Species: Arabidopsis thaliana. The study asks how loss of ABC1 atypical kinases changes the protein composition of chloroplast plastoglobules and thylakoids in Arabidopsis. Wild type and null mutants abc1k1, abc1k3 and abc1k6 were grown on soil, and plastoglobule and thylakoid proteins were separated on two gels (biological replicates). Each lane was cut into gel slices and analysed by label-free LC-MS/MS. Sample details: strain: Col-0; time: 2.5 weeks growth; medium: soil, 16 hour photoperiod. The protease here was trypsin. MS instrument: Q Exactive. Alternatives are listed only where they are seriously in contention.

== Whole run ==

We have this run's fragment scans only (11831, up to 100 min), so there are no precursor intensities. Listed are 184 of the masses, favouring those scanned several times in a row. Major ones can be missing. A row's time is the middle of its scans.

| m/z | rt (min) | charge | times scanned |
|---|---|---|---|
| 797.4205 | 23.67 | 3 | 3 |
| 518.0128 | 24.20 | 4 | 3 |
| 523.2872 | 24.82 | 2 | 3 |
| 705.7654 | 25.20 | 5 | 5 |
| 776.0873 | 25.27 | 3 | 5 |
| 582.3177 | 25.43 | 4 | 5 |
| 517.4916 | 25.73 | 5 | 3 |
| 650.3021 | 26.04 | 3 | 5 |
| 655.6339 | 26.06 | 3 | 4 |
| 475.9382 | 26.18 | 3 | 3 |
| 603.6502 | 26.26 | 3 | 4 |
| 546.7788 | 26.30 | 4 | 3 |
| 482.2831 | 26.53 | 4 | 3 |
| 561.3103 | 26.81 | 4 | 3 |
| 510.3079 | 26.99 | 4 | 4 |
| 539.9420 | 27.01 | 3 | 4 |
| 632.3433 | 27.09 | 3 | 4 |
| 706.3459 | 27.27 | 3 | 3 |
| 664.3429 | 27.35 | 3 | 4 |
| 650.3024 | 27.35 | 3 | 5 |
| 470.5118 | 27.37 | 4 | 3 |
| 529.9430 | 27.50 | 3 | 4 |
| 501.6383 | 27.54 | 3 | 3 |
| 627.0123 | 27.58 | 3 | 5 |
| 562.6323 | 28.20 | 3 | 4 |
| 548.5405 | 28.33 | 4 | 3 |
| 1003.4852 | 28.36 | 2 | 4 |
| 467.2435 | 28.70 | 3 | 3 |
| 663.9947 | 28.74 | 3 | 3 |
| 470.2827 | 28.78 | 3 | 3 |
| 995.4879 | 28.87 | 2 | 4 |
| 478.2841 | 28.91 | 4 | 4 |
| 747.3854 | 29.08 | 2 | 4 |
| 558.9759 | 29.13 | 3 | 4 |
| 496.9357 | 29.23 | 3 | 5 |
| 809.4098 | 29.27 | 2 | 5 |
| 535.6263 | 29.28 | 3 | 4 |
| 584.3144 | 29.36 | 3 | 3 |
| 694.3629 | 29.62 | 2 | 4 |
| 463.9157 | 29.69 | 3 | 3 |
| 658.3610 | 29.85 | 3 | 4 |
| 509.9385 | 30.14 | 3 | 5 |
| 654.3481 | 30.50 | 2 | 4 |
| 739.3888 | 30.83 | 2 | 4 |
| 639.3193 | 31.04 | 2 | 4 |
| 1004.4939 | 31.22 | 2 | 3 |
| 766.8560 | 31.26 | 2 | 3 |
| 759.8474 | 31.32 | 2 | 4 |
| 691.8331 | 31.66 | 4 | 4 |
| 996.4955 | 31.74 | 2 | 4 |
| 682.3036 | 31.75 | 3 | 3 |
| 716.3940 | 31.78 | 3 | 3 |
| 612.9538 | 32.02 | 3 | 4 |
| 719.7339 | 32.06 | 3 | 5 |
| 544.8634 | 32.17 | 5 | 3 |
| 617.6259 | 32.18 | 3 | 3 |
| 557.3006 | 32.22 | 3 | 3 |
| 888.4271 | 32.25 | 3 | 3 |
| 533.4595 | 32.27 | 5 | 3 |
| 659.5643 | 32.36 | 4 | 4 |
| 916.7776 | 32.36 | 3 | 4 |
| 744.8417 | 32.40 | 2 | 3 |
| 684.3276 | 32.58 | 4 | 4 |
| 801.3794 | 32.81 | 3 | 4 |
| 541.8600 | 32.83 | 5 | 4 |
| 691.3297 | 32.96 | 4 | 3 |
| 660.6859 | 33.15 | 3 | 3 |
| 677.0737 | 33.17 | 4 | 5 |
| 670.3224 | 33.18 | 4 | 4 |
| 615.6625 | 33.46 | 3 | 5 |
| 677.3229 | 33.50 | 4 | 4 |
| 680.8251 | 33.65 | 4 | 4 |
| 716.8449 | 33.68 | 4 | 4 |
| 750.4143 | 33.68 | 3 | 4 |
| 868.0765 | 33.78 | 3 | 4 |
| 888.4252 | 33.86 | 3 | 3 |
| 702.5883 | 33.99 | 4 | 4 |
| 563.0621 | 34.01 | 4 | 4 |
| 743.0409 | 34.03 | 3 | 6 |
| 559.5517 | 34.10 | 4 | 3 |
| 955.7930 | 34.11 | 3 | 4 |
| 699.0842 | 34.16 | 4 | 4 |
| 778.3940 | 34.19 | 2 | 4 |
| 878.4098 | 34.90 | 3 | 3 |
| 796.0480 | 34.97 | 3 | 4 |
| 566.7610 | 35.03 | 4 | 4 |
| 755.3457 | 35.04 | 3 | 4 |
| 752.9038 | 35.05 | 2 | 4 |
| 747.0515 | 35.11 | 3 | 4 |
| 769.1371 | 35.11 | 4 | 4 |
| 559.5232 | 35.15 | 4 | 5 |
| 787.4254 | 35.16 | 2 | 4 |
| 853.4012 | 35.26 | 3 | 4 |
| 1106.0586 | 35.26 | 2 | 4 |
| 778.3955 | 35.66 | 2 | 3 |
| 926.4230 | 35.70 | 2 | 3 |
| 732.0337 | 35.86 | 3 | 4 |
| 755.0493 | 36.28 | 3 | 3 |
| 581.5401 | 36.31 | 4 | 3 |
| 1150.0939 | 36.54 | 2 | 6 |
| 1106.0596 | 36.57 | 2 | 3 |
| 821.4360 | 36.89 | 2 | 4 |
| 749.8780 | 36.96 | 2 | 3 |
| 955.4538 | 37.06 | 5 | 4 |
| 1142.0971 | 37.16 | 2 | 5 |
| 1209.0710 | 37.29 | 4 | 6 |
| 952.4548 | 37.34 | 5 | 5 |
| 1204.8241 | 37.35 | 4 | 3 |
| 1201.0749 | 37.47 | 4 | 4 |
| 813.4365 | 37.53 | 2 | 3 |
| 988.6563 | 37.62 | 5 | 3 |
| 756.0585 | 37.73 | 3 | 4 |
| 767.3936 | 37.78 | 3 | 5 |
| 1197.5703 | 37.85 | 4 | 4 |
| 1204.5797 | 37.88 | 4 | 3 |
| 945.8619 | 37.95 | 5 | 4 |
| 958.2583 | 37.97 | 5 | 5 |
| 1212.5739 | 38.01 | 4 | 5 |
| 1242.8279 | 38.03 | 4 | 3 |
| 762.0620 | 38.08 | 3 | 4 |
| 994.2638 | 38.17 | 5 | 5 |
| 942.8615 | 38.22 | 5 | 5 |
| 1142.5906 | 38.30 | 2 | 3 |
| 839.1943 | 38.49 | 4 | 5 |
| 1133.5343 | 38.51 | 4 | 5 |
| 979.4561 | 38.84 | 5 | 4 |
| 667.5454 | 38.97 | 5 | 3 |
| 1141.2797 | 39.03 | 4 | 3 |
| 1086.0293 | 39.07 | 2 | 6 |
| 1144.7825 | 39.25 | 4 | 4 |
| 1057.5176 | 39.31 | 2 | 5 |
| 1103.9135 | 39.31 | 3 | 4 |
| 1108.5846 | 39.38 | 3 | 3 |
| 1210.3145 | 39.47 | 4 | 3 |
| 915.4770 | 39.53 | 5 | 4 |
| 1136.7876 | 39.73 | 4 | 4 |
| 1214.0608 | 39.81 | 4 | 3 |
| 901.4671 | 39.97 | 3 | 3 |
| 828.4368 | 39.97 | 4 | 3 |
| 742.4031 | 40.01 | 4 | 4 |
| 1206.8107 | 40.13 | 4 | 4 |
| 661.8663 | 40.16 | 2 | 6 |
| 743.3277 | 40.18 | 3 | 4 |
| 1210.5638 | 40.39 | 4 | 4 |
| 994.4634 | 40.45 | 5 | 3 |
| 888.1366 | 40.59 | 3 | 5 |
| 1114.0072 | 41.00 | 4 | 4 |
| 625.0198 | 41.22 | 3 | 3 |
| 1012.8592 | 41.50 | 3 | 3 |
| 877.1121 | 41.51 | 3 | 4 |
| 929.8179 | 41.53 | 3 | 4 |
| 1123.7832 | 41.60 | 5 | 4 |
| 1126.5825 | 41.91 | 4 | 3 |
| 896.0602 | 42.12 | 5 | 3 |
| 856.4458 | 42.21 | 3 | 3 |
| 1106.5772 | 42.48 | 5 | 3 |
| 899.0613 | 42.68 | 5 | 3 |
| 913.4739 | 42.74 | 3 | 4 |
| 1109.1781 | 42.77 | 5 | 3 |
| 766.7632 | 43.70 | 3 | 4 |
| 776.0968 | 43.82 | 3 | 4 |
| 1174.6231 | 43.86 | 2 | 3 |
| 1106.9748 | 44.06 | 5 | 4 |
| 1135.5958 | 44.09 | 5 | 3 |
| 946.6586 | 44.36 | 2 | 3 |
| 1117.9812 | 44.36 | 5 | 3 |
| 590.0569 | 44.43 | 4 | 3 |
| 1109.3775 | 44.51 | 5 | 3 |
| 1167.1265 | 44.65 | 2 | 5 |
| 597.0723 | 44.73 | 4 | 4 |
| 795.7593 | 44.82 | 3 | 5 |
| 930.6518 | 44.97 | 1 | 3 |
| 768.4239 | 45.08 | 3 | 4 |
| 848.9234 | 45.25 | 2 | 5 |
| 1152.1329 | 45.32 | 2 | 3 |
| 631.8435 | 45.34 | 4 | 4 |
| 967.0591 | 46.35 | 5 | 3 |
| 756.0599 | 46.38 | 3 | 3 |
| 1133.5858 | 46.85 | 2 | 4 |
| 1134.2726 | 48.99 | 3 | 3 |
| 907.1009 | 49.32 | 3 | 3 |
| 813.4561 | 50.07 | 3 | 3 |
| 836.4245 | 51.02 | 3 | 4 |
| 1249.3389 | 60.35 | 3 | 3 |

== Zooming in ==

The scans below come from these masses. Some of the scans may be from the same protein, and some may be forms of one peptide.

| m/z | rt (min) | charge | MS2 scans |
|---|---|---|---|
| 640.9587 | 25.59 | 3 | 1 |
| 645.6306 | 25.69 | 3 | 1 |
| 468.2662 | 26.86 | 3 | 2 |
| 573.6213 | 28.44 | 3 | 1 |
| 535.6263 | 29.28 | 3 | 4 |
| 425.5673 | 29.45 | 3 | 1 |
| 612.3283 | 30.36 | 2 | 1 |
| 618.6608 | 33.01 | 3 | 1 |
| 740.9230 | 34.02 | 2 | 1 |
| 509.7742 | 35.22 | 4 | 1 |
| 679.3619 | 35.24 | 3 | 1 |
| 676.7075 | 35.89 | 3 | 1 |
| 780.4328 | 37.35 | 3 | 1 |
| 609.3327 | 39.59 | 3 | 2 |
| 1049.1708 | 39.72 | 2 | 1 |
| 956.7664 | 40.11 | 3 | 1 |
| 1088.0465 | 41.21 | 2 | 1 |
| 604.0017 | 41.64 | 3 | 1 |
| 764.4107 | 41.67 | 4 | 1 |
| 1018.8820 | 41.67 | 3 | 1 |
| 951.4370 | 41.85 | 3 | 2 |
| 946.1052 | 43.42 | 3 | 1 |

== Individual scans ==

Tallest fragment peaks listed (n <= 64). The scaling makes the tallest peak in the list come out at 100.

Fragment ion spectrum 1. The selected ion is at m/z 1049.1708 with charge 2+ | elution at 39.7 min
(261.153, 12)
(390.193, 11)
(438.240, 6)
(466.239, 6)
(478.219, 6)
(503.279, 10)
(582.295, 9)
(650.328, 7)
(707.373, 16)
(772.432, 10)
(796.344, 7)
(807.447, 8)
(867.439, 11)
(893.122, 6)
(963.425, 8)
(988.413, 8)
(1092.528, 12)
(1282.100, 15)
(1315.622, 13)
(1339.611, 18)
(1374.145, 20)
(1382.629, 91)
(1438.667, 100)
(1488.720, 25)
Candidate: no peptide assigned

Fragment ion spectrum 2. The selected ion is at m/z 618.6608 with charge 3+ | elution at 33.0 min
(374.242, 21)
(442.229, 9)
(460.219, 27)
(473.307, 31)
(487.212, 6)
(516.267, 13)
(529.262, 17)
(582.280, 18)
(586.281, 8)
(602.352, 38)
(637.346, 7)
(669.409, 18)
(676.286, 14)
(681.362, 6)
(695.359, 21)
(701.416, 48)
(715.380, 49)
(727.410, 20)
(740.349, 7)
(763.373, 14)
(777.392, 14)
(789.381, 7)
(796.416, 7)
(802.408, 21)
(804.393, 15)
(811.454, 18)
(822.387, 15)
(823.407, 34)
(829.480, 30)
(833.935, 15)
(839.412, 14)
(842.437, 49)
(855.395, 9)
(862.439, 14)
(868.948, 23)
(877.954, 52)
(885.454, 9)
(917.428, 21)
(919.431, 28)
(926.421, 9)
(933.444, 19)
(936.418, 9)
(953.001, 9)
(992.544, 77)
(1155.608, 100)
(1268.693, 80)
Candidate: VADDGKLYYQVEVNIK
How sure: 99%
Annotation:
374.242	y3
442.229	internal VEVN
473.307	y4
586.281	b6
602.352	y5
681.362	b7-H2O
701.416	y6
727.410	y12++
789.381	b14-NH3++
829.480	y7
842.437	y14++
862.439	b8
868.948	y15-H2O++
877.954	y15++
992.544	y8
1155.608	y9
1268.693	y10

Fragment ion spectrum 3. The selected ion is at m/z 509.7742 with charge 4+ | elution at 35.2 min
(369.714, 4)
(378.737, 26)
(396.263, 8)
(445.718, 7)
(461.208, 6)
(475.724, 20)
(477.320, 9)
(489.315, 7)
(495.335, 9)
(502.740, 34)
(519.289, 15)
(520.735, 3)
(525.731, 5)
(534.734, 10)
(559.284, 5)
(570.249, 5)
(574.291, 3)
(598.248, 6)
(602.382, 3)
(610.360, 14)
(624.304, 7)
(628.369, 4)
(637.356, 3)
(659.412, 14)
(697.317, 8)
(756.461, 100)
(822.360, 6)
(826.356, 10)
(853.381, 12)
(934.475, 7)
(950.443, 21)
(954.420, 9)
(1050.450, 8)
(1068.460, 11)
Candidate: M[Oxidation]VDVLVEQNIVPGIKVDK and an aluminium ion in place of three protons (+23.958 Da), position not fixed by the fragments
How sure: 40%
Annotation:
378.737	y7++
396.263	internal PGIK
598.248	b5
602.382	y5
659.412	y6
697.317	b6
756.461	y7
826.356	b7
954.420	b8
1050.450	b9-H2O
1068.460	b9

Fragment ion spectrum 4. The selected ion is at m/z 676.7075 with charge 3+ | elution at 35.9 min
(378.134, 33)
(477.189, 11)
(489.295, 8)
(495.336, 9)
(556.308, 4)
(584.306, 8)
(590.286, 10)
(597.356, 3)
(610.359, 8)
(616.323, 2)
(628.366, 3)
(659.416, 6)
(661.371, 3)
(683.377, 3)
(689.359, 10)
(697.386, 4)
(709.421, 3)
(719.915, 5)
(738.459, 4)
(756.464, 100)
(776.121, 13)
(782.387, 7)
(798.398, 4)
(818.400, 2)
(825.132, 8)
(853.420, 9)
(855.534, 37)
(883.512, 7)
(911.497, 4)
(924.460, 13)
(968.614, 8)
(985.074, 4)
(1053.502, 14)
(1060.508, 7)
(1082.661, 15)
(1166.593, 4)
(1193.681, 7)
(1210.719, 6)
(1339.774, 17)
Candidate: M[Dioxidation]VDVLVEQNIVPGIKVDK
How sure: 85%
Annotation:
378.134	b3
489.295	y4
590.286	b5
597.356	y11-NH3++
610.359	internal PGIKVD
659.416	y6
661.371	y12-H2O++
689.359	b6
719.915	y13++
738.459	y7-H2O
756.464	y7
818.400	b7
855.534	y8
883.512	y16++
968.614	y9
1060.508	b9
1082.661	y10
1193.681	y11-NH3
1210.719	y11
1339.774	y12

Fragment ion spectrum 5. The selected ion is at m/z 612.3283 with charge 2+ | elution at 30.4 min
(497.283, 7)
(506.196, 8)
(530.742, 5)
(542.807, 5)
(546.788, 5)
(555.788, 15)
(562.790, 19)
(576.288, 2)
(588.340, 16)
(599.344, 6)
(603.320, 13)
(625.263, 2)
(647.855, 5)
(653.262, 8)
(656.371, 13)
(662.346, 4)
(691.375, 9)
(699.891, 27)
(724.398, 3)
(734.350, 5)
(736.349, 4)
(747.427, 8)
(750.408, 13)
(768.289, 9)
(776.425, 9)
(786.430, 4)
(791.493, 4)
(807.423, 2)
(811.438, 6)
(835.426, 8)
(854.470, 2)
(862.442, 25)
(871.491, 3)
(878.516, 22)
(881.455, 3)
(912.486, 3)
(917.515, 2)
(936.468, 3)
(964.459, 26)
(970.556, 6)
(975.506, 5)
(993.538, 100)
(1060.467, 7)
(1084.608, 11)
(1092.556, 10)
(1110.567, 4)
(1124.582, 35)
Candidate: VMDSFRVEKI
How sure: 99%
Annotation:
497.283	y8++
546.788	b9++
562.790	y9++
603.320	precursor-H2O++
736.349	b6
791.493	y6
807.423	a7
835.426	b7
878.516	y7
936.468	a8
964.459	b8
993.538	y8
1092.556	b9
1124.582	y9

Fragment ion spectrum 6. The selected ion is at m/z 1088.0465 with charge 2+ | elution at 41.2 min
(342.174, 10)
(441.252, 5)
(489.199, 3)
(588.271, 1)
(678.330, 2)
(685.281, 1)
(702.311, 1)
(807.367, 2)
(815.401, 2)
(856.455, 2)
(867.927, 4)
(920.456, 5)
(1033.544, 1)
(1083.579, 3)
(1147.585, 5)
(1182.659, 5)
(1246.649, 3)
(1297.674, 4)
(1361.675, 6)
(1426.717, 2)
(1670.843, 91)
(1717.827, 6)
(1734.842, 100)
Candidate: NLNVPFEDVNILENEM[Oxidation]LR
How sure: 99%
Annotation:
342.174	b3
441.252	b4
489.199	internal PFED
588.271	internal PFEDV
678.330	y5
702.311	internal PFEDVN
807.367	y6
856.455	y7-CH4SO
867.927	y14++
920.456	y7
1033.544	y8
1083.579	y9-CH4SO
1147.585	y9
1182.659	y10-CH4SO
1246.649	y10
1297.674	y11-CH4SO
1361.675	y11
1426.717	y12-CH4SO
1670.843	y14-CH4SO
1717.827	y14-NH3
1734.842	y14

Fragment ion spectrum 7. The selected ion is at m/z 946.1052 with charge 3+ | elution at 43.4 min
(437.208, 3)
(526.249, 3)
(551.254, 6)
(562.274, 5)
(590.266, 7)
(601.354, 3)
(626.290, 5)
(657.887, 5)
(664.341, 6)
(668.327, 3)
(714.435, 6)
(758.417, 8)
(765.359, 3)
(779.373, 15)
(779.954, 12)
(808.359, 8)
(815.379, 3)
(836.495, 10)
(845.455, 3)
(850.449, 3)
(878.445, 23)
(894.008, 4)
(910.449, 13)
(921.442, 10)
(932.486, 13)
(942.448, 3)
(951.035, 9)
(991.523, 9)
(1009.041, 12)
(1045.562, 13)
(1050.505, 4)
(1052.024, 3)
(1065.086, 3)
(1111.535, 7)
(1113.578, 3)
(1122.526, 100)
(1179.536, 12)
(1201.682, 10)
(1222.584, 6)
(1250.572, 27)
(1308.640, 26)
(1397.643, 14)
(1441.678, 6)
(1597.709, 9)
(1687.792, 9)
Candidate: RFDSSTNLEEAFMSVPDLETMNFR
How sure: 90%
Annotation:
590.266	b10++
668.327	y5
808.359	b7
910.449	y7
921.442	b8
1050.505	b9
1122.526	y9
1179.536	b10
1222.584	a11
1250.572	b11
1308.640	y11
1397.643	b12
1597.709	b14-H2O

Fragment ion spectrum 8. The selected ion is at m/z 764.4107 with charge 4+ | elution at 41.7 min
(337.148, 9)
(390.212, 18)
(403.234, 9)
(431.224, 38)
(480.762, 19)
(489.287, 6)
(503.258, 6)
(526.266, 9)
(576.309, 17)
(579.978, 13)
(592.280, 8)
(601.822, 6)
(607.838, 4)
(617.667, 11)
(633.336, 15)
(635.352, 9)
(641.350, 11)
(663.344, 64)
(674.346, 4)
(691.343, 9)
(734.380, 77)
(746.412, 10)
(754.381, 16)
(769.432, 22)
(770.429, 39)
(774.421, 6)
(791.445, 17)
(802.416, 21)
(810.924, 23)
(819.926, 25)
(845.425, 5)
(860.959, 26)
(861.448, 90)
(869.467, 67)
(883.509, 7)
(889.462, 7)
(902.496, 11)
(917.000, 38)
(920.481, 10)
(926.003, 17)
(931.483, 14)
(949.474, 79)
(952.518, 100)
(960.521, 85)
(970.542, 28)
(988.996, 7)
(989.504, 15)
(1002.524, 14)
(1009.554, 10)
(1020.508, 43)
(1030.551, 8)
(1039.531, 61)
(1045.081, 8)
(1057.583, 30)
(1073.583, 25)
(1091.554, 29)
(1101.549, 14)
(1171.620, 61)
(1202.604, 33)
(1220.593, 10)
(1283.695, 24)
Candidate: QPQSPAVSATESRVSLVLALASQASSVSQR
How sure: 90%
Annotation:
337.148	b3-NH3
390.212	y3
489.287	y4
576.309	y5
592.280	b6-NH3
663.344	y6
691.343	b7-NH3
734.380	y7
754.381	b15-H2O++
810.924	b16-H2O++
819.926	b16++
845.425	y8-NH3
860.959	b17-NH3++
869.467	b17++
917.000	b18-H2O++
926.003	b18++
949.474	y9
952.518	b19-H2O++
1009.554	b20-NH3++
1020.508	y10
1045.081	b21-NH3++
1283.695	b26++

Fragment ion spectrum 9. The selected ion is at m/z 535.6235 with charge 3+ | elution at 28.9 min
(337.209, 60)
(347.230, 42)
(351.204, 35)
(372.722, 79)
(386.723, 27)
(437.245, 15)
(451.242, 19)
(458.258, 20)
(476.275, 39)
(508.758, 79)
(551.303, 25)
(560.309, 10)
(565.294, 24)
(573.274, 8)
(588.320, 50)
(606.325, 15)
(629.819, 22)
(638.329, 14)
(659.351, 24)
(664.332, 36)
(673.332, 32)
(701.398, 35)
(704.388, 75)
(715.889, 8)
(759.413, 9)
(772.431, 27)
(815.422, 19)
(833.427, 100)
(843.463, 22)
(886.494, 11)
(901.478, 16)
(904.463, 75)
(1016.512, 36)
Candidate: SSRKELAEDIESLK
How sure: 99%
Annotation:
347.230	y3
351.204	b6++
386.723	b7++
451.242	b8++
458.258	y4-H2O
476.275	y4
508.758	b9++
565.294	b10++
588.320	b5
629.819	b11++
664.332	b12-H2O++
673.332	b12++
701.398	b6
704.388	y6
715.889	y12++
759.413	y13++
772.431	b7
815.422	y7-H2O
833.427	y7
901.478	b8
904.463	y8
1016.512	b9

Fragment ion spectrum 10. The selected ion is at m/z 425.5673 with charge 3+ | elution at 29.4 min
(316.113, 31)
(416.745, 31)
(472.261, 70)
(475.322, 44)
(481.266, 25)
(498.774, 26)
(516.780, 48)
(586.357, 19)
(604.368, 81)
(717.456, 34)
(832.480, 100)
Candidate: ELAEDIESLKK
How sure: 99%
Annotation:
316.113	internal AED
416.745	y7++
472.261	y8-H2O++
475.322	y4
481.266	y8++
516.780	y9++
586.357	y5-H2O
604.368	y5
717.456	y6
832.480	y7

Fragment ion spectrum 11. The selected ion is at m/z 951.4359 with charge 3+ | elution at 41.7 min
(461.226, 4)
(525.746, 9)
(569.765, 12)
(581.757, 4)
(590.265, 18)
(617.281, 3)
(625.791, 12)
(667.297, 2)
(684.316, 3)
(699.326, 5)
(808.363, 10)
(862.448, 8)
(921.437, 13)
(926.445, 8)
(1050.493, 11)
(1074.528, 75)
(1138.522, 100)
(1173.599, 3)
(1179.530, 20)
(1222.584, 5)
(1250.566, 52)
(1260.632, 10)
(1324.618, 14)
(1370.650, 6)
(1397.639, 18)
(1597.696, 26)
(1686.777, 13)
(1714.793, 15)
Against scan 7, this peptide measures about 15.99 Da heavier. Shared peaks include that scan's b7, b8, b9, b10, b10++, b11 and b12. Moved by the same mass: that scan's y5 to 684.316, y7 to 926.445, y9 to 1138.522, y11 to 1324.618.
Candidate: RFDSSTNLEEAFMSVPDLETM[Oxidation]NFR
How sure: 90%
Annotation:
461.226	b8++
525.746	b9++
569.765	y9++
581.757	b10-NH3++
590.265	b10++
617.281	b11-NH3++
625.791	b11++
667.297	y5-NH3
684.316	y5
699.326	b12++
808.363	b7
862.448	y7-CH4SO
921.437	b8
926.445	y7
1050.493	b9
1074.528	y9-CH4SO
1138.522	y9
1173.599	y10-CH4SO
1179.530	b10
1250.566	b11
1260.632	y11-CH4SO
1324.618	y11
1397.639	b12
1597.696	b14-H2O
1686.777	a15
1714.793	b15

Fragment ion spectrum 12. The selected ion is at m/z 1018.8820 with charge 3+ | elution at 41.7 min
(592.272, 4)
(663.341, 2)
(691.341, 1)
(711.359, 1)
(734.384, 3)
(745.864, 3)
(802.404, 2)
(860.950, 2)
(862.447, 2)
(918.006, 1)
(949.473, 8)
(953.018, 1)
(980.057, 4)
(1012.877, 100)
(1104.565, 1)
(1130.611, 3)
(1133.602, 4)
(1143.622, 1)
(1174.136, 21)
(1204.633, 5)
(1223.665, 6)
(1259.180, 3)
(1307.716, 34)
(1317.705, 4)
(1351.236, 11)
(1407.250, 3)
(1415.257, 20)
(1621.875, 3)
Same neutral mass as scan 8, at another charge and at about the same time. Shared peaks include scan 8's y6, y7 and y9.
Candidate: QPQSPAVSATESRVSLVLALASQASSVSQR
How sure: 99%
Annotation:
592.272	b6-NH3
663.341	y6
691.341	b7-NH3
711.359	b14-NH3++
734.384	y7
860.950	b17-NH3++
862.447	y8
949.473	y9
953.018	b19-NH3++
980.057	y19++
1012.877	precursor-H2O+++
1130.611	y22++
1133.602	y11
1174.136	y23++
1204.633	y12
1223.665	y24++
1259.180	y25++
1307.716	y26++
1317.705	y13
1351.236	y27++
1415.257	y28++

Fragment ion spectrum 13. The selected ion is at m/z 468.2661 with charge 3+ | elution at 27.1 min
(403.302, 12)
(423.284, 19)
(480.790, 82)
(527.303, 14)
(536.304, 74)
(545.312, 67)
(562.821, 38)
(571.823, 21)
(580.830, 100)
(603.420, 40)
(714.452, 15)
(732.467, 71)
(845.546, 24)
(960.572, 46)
Compared with scan 10, the neutral mass is about 128.10 Da heavier. Moved by the same mass, divided by the ion's charge: that scan's y4 to 603.420 (y5 here), y5 to 732.467 (y6 here), y6 to 845.546 (y7 here), y7 to 960.572 (y8 here), y7++ to 480.790 (y8++ here).
Candidate: ELAEDIESLKKK
How sure: 99%
Annotation:
403.302	y3
480.790	y8++
536.304	y9-H2O++
545.312	y9++
571.823	y10-H2O++
580.830	y10++
603.420	y5
714.452	y6-H2O
732.467	y6
845.546	y7
960.572	y8

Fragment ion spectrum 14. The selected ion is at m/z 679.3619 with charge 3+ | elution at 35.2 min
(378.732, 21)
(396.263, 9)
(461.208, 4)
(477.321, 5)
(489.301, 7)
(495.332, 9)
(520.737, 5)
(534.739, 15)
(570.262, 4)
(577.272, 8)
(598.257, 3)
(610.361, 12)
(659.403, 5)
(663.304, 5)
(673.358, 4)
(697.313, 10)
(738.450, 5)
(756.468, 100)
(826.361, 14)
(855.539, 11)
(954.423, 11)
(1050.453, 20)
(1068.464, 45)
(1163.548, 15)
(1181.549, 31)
Compared with scan 4, the neutral mass is about 7.96 Da heavier. The peaks in common include that scan's y4, y6, y7 and y8. Shifted by that mass: scan 4's b5 to 598.257, b6 to 697.313, b7 to 826.361, b9 to 1068.464.
Candidate: M[Oxidation]VDVLVEQNIVPGIKVDK with an aluminium ion in place of three protons (+23.958 Da); the site is not settled
How sure: 90%
Annotation:
378.732	y7++
396.263	internal PGIK
489.301	y4
495.332	internal PGIKV
598.257	b5
610.361	internal PGIKVD
659.403	y6
673.358	precursor-H2O+++
697.313	b6
738.450	y7-H2O
756.468	y7
826.361	b7
855.539	y8
954.423	b8
1050.453	b9-H2O
1068.464	b9
1163.548	b10-H2O
1181.549	b10

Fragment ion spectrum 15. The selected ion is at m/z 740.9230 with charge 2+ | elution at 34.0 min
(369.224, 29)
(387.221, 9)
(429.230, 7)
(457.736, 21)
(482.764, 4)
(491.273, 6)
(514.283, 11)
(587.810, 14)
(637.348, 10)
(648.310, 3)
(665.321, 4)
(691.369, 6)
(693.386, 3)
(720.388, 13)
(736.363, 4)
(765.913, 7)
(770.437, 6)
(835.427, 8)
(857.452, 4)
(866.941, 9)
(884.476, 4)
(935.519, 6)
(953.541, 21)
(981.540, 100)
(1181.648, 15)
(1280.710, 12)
Candidate: TVVSIPNGPS[Formyl]ALAVK
How sure: 35%
Annotation:
387.221	b4
482.764	y10-NH3++
491.273	y10++
693.386	b7-H2O
770.437	y8
884.476	y9
981.540	y10
1181.648	y12
1280.710	y13

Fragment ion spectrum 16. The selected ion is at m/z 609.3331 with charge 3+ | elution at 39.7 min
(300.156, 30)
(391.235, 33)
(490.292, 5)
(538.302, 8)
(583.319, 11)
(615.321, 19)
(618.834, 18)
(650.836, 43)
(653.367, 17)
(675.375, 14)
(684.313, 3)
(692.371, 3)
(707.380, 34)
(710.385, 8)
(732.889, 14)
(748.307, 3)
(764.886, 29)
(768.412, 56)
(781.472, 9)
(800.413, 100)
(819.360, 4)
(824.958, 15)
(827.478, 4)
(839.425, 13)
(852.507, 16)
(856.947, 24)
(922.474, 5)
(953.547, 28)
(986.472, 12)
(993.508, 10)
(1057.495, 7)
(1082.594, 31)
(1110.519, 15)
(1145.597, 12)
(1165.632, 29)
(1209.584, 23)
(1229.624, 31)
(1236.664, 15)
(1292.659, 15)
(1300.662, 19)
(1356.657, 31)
Candidate: LLADLAM[Oxidation]ETAKYVFPK
How sure: 99%
Annotation:
300.156	internal LAD
391.235	y3
538.302	internal KYVF
583.319	y10-CH4SO++
615.321	y10++
618.834	y11-CH4SO++
650.836	y11++
653.367	y5
675.375	y12-CH4SO++
707.380	y12++
732.889	y13-CH4SO++
764.886	y13++
768.412	y14-CH4SO++
781.472	y6
800.413	y14++
824.958	y15-CH4SO++
852.507	y7
856.947	y15++
953.547	y8
1082.594	y9
1165.632	y10-CH4SO
1229.624	y10
1236.664	y11-CH4SO
1300.662	y11

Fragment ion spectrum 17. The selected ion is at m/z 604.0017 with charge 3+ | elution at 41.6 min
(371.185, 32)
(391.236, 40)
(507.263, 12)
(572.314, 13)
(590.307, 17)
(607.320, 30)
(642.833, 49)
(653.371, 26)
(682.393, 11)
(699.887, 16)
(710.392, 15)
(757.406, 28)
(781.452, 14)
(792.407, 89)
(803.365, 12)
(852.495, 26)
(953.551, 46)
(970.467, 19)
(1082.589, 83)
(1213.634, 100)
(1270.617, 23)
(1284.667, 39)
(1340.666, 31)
Relative to scan 16, this peptide measures about 15.99 Da lighter. The peaks in common include scan 16's y3, y5, y7, y8 and y9. Moved by the same mass, divided by the ion's charge: scan 16's y10 to 1213.634, y10++ to 607.320, y11 to 1284.667, y11++ to 642.833, y14++ to 792.407.
Candidate: LLADLAMETAKYVFPK
How sure: 99%
Annotation:
391.236	y3
507.263	internal YVFP
607.320	y10++
642.833	y11++
653.371	y5
710.392	b13++
781.452	y6
792.407	y14++
852.495	y7
953.551	y8
1082.589	y9
1213.634	y10
1284.667	y11

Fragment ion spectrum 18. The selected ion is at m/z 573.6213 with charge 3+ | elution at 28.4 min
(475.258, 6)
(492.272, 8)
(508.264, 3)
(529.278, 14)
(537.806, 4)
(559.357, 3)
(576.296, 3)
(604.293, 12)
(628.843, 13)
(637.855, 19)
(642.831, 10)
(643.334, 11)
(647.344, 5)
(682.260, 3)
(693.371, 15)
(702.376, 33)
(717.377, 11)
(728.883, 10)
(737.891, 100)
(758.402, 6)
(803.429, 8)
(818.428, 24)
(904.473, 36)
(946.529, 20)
Candidate: DEAEEAKKTLEEAGAK
How sure: 99%
Annotation:
475.258	y5
537.806	y10++
604.293	y6
628.843	y12-H2O++
637.855	y12++
693.371	y13-H2O++
702.376	y13++
717.377	y7
728.883	y14-H2O++
737.891	y14++
818.428	y8
946.529	y9

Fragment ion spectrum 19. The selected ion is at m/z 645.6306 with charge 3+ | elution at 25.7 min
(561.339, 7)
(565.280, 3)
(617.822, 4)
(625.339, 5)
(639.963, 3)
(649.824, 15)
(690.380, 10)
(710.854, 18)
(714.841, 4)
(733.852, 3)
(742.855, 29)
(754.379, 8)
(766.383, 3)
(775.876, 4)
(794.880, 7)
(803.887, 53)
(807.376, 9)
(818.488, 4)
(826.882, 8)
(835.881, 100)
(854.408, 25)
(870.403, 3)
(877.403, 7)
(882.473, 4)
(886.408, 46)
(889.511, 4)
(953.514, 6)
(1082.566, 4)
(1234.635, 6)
Candidate: no confident match

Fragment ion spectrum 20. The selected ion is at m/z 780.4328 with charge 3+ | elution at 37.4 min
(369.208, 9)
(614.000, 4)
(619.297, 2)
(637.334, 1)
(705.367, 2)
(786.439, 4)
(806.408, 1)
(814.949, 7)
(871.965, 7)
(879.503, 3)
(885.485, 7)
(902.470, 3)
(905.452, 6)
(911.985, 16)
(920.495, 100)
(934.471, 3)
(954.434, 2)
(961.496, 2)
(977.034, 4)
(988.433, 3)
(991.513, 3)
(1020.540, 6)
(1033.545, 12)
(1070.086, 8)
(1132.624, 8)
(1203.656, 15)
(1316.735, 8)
Candidate: TVVSIPNGPSALAVKEAAW[Dioxidation]GLAR
How sure: 80%
Annotation:
369.208	b4-H2O
705.367	y6
786.439	y15++
814.949	y16++
871.965	y17++
905.452	y8
911.985	y18-NH3++
920.495	y18++
977.034	y19++
1020.540	y20++
1033.545	y9
1070.086	y21++
1132.624	y10
1203.656	y11
1316.735	y12

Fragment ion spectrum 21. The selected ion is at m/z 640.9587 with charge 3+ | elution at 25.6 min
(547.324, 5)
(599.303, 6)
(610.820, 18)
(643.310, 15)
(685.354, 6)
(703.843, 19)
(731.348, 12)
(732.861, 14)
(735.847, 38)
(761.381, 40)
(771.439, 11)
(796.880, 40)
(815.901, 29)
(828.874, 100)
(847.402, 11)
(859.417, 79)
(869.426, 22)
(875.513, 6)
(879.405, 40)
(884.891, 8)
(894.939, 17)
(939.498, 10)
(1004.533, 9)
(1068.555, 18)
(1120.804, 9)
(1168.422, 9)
Candidate: YTGEGESEEAK[Methyl]EGM[Oxidation]FVK
How sure: 25%
Other candidates: YTGEGESEEAKE[Methyl]GM[Oxidation]FVK (confidence 10%)
The doubt is over which residue is modified.
Annotation, taking the likeliest candidate:
599.303	y10++
735.847	y13++
796.880	y15-CH4SO++
828.874	y15++
847.402	y16-CH4SO++
879.405	y16++
939.498	y8
1068.555	y9

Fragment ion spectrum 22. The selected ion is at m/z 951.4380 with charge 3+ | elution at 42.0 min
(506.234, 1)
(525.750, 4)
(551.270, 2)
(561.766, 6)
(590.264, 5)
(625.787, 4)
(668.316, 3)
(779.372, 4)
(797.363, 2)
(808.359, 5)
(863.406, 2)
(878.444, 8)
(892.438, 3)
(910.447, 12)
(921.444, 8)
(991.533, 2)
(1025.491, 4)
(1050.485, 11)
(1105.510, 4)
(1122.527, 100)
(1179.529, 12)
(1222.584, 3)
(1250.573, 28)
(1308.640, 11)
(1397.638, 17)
Same precursor as scan 11 and at about the same time. A modification may sit on another residue here, which would move the fragments between the two sites. Shared peaks include scan 11's b8, b9, b9++, b10, b10++, b11, b11++ and b12.
Candidate: RFDSSTNLEEAFM[Oxidation]SVPDLETMNFR
How sure: 99%
Annotation:
506.234	b4
525.750	b9++
561.766	y9++
590.264	b10++
625.787	b11++
668.316	y5
797.363	y6
808.359	b7
892.438	y7-H2O
910.447	y7
921.444	b8
1050.485	b9
1105.510	y9-NH3
1122.527	y9
1179.529	b10
1250.573	b11
1308.640	y11
1397.638	b12

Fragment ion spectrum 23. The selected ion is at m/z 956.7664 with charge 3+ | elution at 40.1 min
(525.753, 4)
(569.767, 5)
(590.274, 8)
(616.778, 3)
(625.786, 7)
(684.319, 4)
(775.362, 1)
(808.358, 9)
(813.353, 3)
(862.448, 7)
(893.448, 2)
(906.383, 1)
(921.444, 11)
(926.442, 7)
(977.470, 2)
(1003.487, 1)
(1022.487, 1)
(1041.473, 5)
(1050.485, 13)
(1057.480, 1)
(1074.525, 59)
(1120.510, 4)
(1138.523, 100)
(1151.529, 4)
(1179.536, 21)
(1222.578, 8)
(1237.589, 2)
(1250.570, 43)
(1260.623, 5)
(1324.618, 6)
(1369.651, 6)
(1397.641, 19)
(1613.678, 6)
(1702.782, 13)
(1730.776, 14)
Compared with scan 22, this peptide measures about 15.99 Da heavier. Recurring here: scan 22's b8, b9, b9++, b10, b10++, b11, b11++ and b12. Shifted by that mass, divided by the ion's charge: scan 22's y6 to 813.353, y7 to 926.442, y9 to 1138.523, y9++ to 569.767, y11 to 1324.618.
Candidate: RFDSSTNLEEAFM[Oxidation]SVPDLETM[Oxidation]NFR
How sure: 99%
Annotation:
525.753	b9++
569.767	y9++
590.274	b10++
616.778	b11-H2O++
625.786	b11++
684.319	y5
808.358	b7
813.353	y6
862.448	y7-CH4SO
893.448	a8
921.444	b8
926.442	y7
977.470	y8-CH4SO
1041.473	y8
1050.485	b9
1074.525	y9-CH4SO
1120.510	y9-H2O
1138.523	y9
1179.536	b10
1222.578	a11
1237.589	y10
1250.570	b11
1260.623	y11-CH4SO
1324.618	y11
1369.651	a12
1397.641	b12
1613.678	b14-H2O
1702.782	a15
1730.776	b15

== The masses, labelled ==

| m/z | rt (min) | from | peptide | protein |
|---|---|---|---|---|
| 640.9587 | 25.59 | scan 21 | YTGEGESEEAK[Methyl]EGM[Oxidation]FVK (only a guess) | FBA2 (or a close relative), if the peptide is right |
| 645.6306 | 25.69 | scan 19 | unassigned | - |
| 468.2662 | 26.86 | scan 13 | ELAEDIESLKKK | CURT1A |
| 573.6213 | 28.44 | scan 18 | DEAEEAKKTLEEAGAK | RPL12A (or a close relative) |
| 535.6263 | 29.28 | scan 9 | SSRKELAEDIESLK | CURT1A |
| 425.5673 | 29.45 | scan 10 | ELAEDIESLKK | CURT1A |
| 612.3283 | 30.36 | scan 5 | VMDSFRVEKI | PPD1 |
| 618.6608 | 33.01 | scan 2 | VADDGKLYYQVEVNIK | PPD1 |
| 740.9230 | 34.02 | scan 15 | TVVSIPNGPS[Formyl]ALAVK (only a guess) | FBA2 (or a close relative), if the peptide is right |
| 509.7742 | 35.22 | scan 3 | M[Oxidation]VDVLVEQNIVPGIKVDK plus an aluminium ion in place of three protons (+23.958 Da), site not determined (only a guess) | FBA2 (or a close relative), if the peptide is right |
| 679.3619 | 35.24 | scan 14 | M[Oxidation]VDVLVEQNIVPGIKVDK and an aluminium ion in place of three protons (+23.958 Da), position not fixed by the fragments | FBA2 (or a close relative) |
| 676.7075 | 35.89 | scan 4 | M[Dioxidation]VDVLVEQNIVPGIKVDK | FBA2 (or a close relative) |
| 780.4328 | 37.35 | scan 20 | TVVSIPNGPSALAVKEAAW[Dioxidation]GLAR (uncertain) | FBA2 (or a close relative), if the peptide is right |
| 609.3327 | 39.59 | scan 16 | LLADLAM[Oxidation]ETAKYVFPK | At3g10130 |
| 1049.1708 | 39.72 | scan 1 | unassigned | - |
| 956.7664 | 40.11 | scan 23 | RFDSSTNLEEAFM[Oxidation]SVPDLETM[Oxidation]NFR | At3g10130 |
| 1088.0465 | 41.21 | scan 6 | NLNVPFEDVNILENEM[Oxidation]LR | GRXS14 |
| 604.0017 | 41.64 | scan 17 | LLADLAMETAKYVFPK | At3g10130 |
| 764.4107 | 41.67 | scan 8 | QPQSPAVSATESRVSLVLALASQASSVSQR | At3g10130 |
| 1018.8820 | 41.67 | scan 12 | QPQSPAVSATESRVSLVLALASQASSVSQR | At3g10130 |
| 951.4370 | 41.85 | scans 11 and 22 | RFDSSTNLEEAFM[Oxidation]SVPDLETMNFR | At3g10130 |
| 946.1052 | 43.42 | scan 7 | RFDSSTNLEEAFMSVPDLETMNFR | At3g10130 |

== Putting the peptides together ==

- Scans 2 and 5: 2 peptides of PsbP domain-containing protein 1, chloroplastic (PPD1, O23403). These scans cover residues 205-220 and 278-287 of its 287 residues.
- Scans 7, 8, 11, 12, 16, 17, 22 and 23: 3 peptides of Heme-binding-like protein At3g10130, chloroplastic (At3g10130, Q9SR77). These scans cover residues 51-120 of its 309 residues.
- Scans 9, 10 and 13: 3 peptides of Protein CURVATURE THYLAKOID 1A, chloroplastic (CURT1A, O04616). These scans cover residues 144-159 of its 164 residues.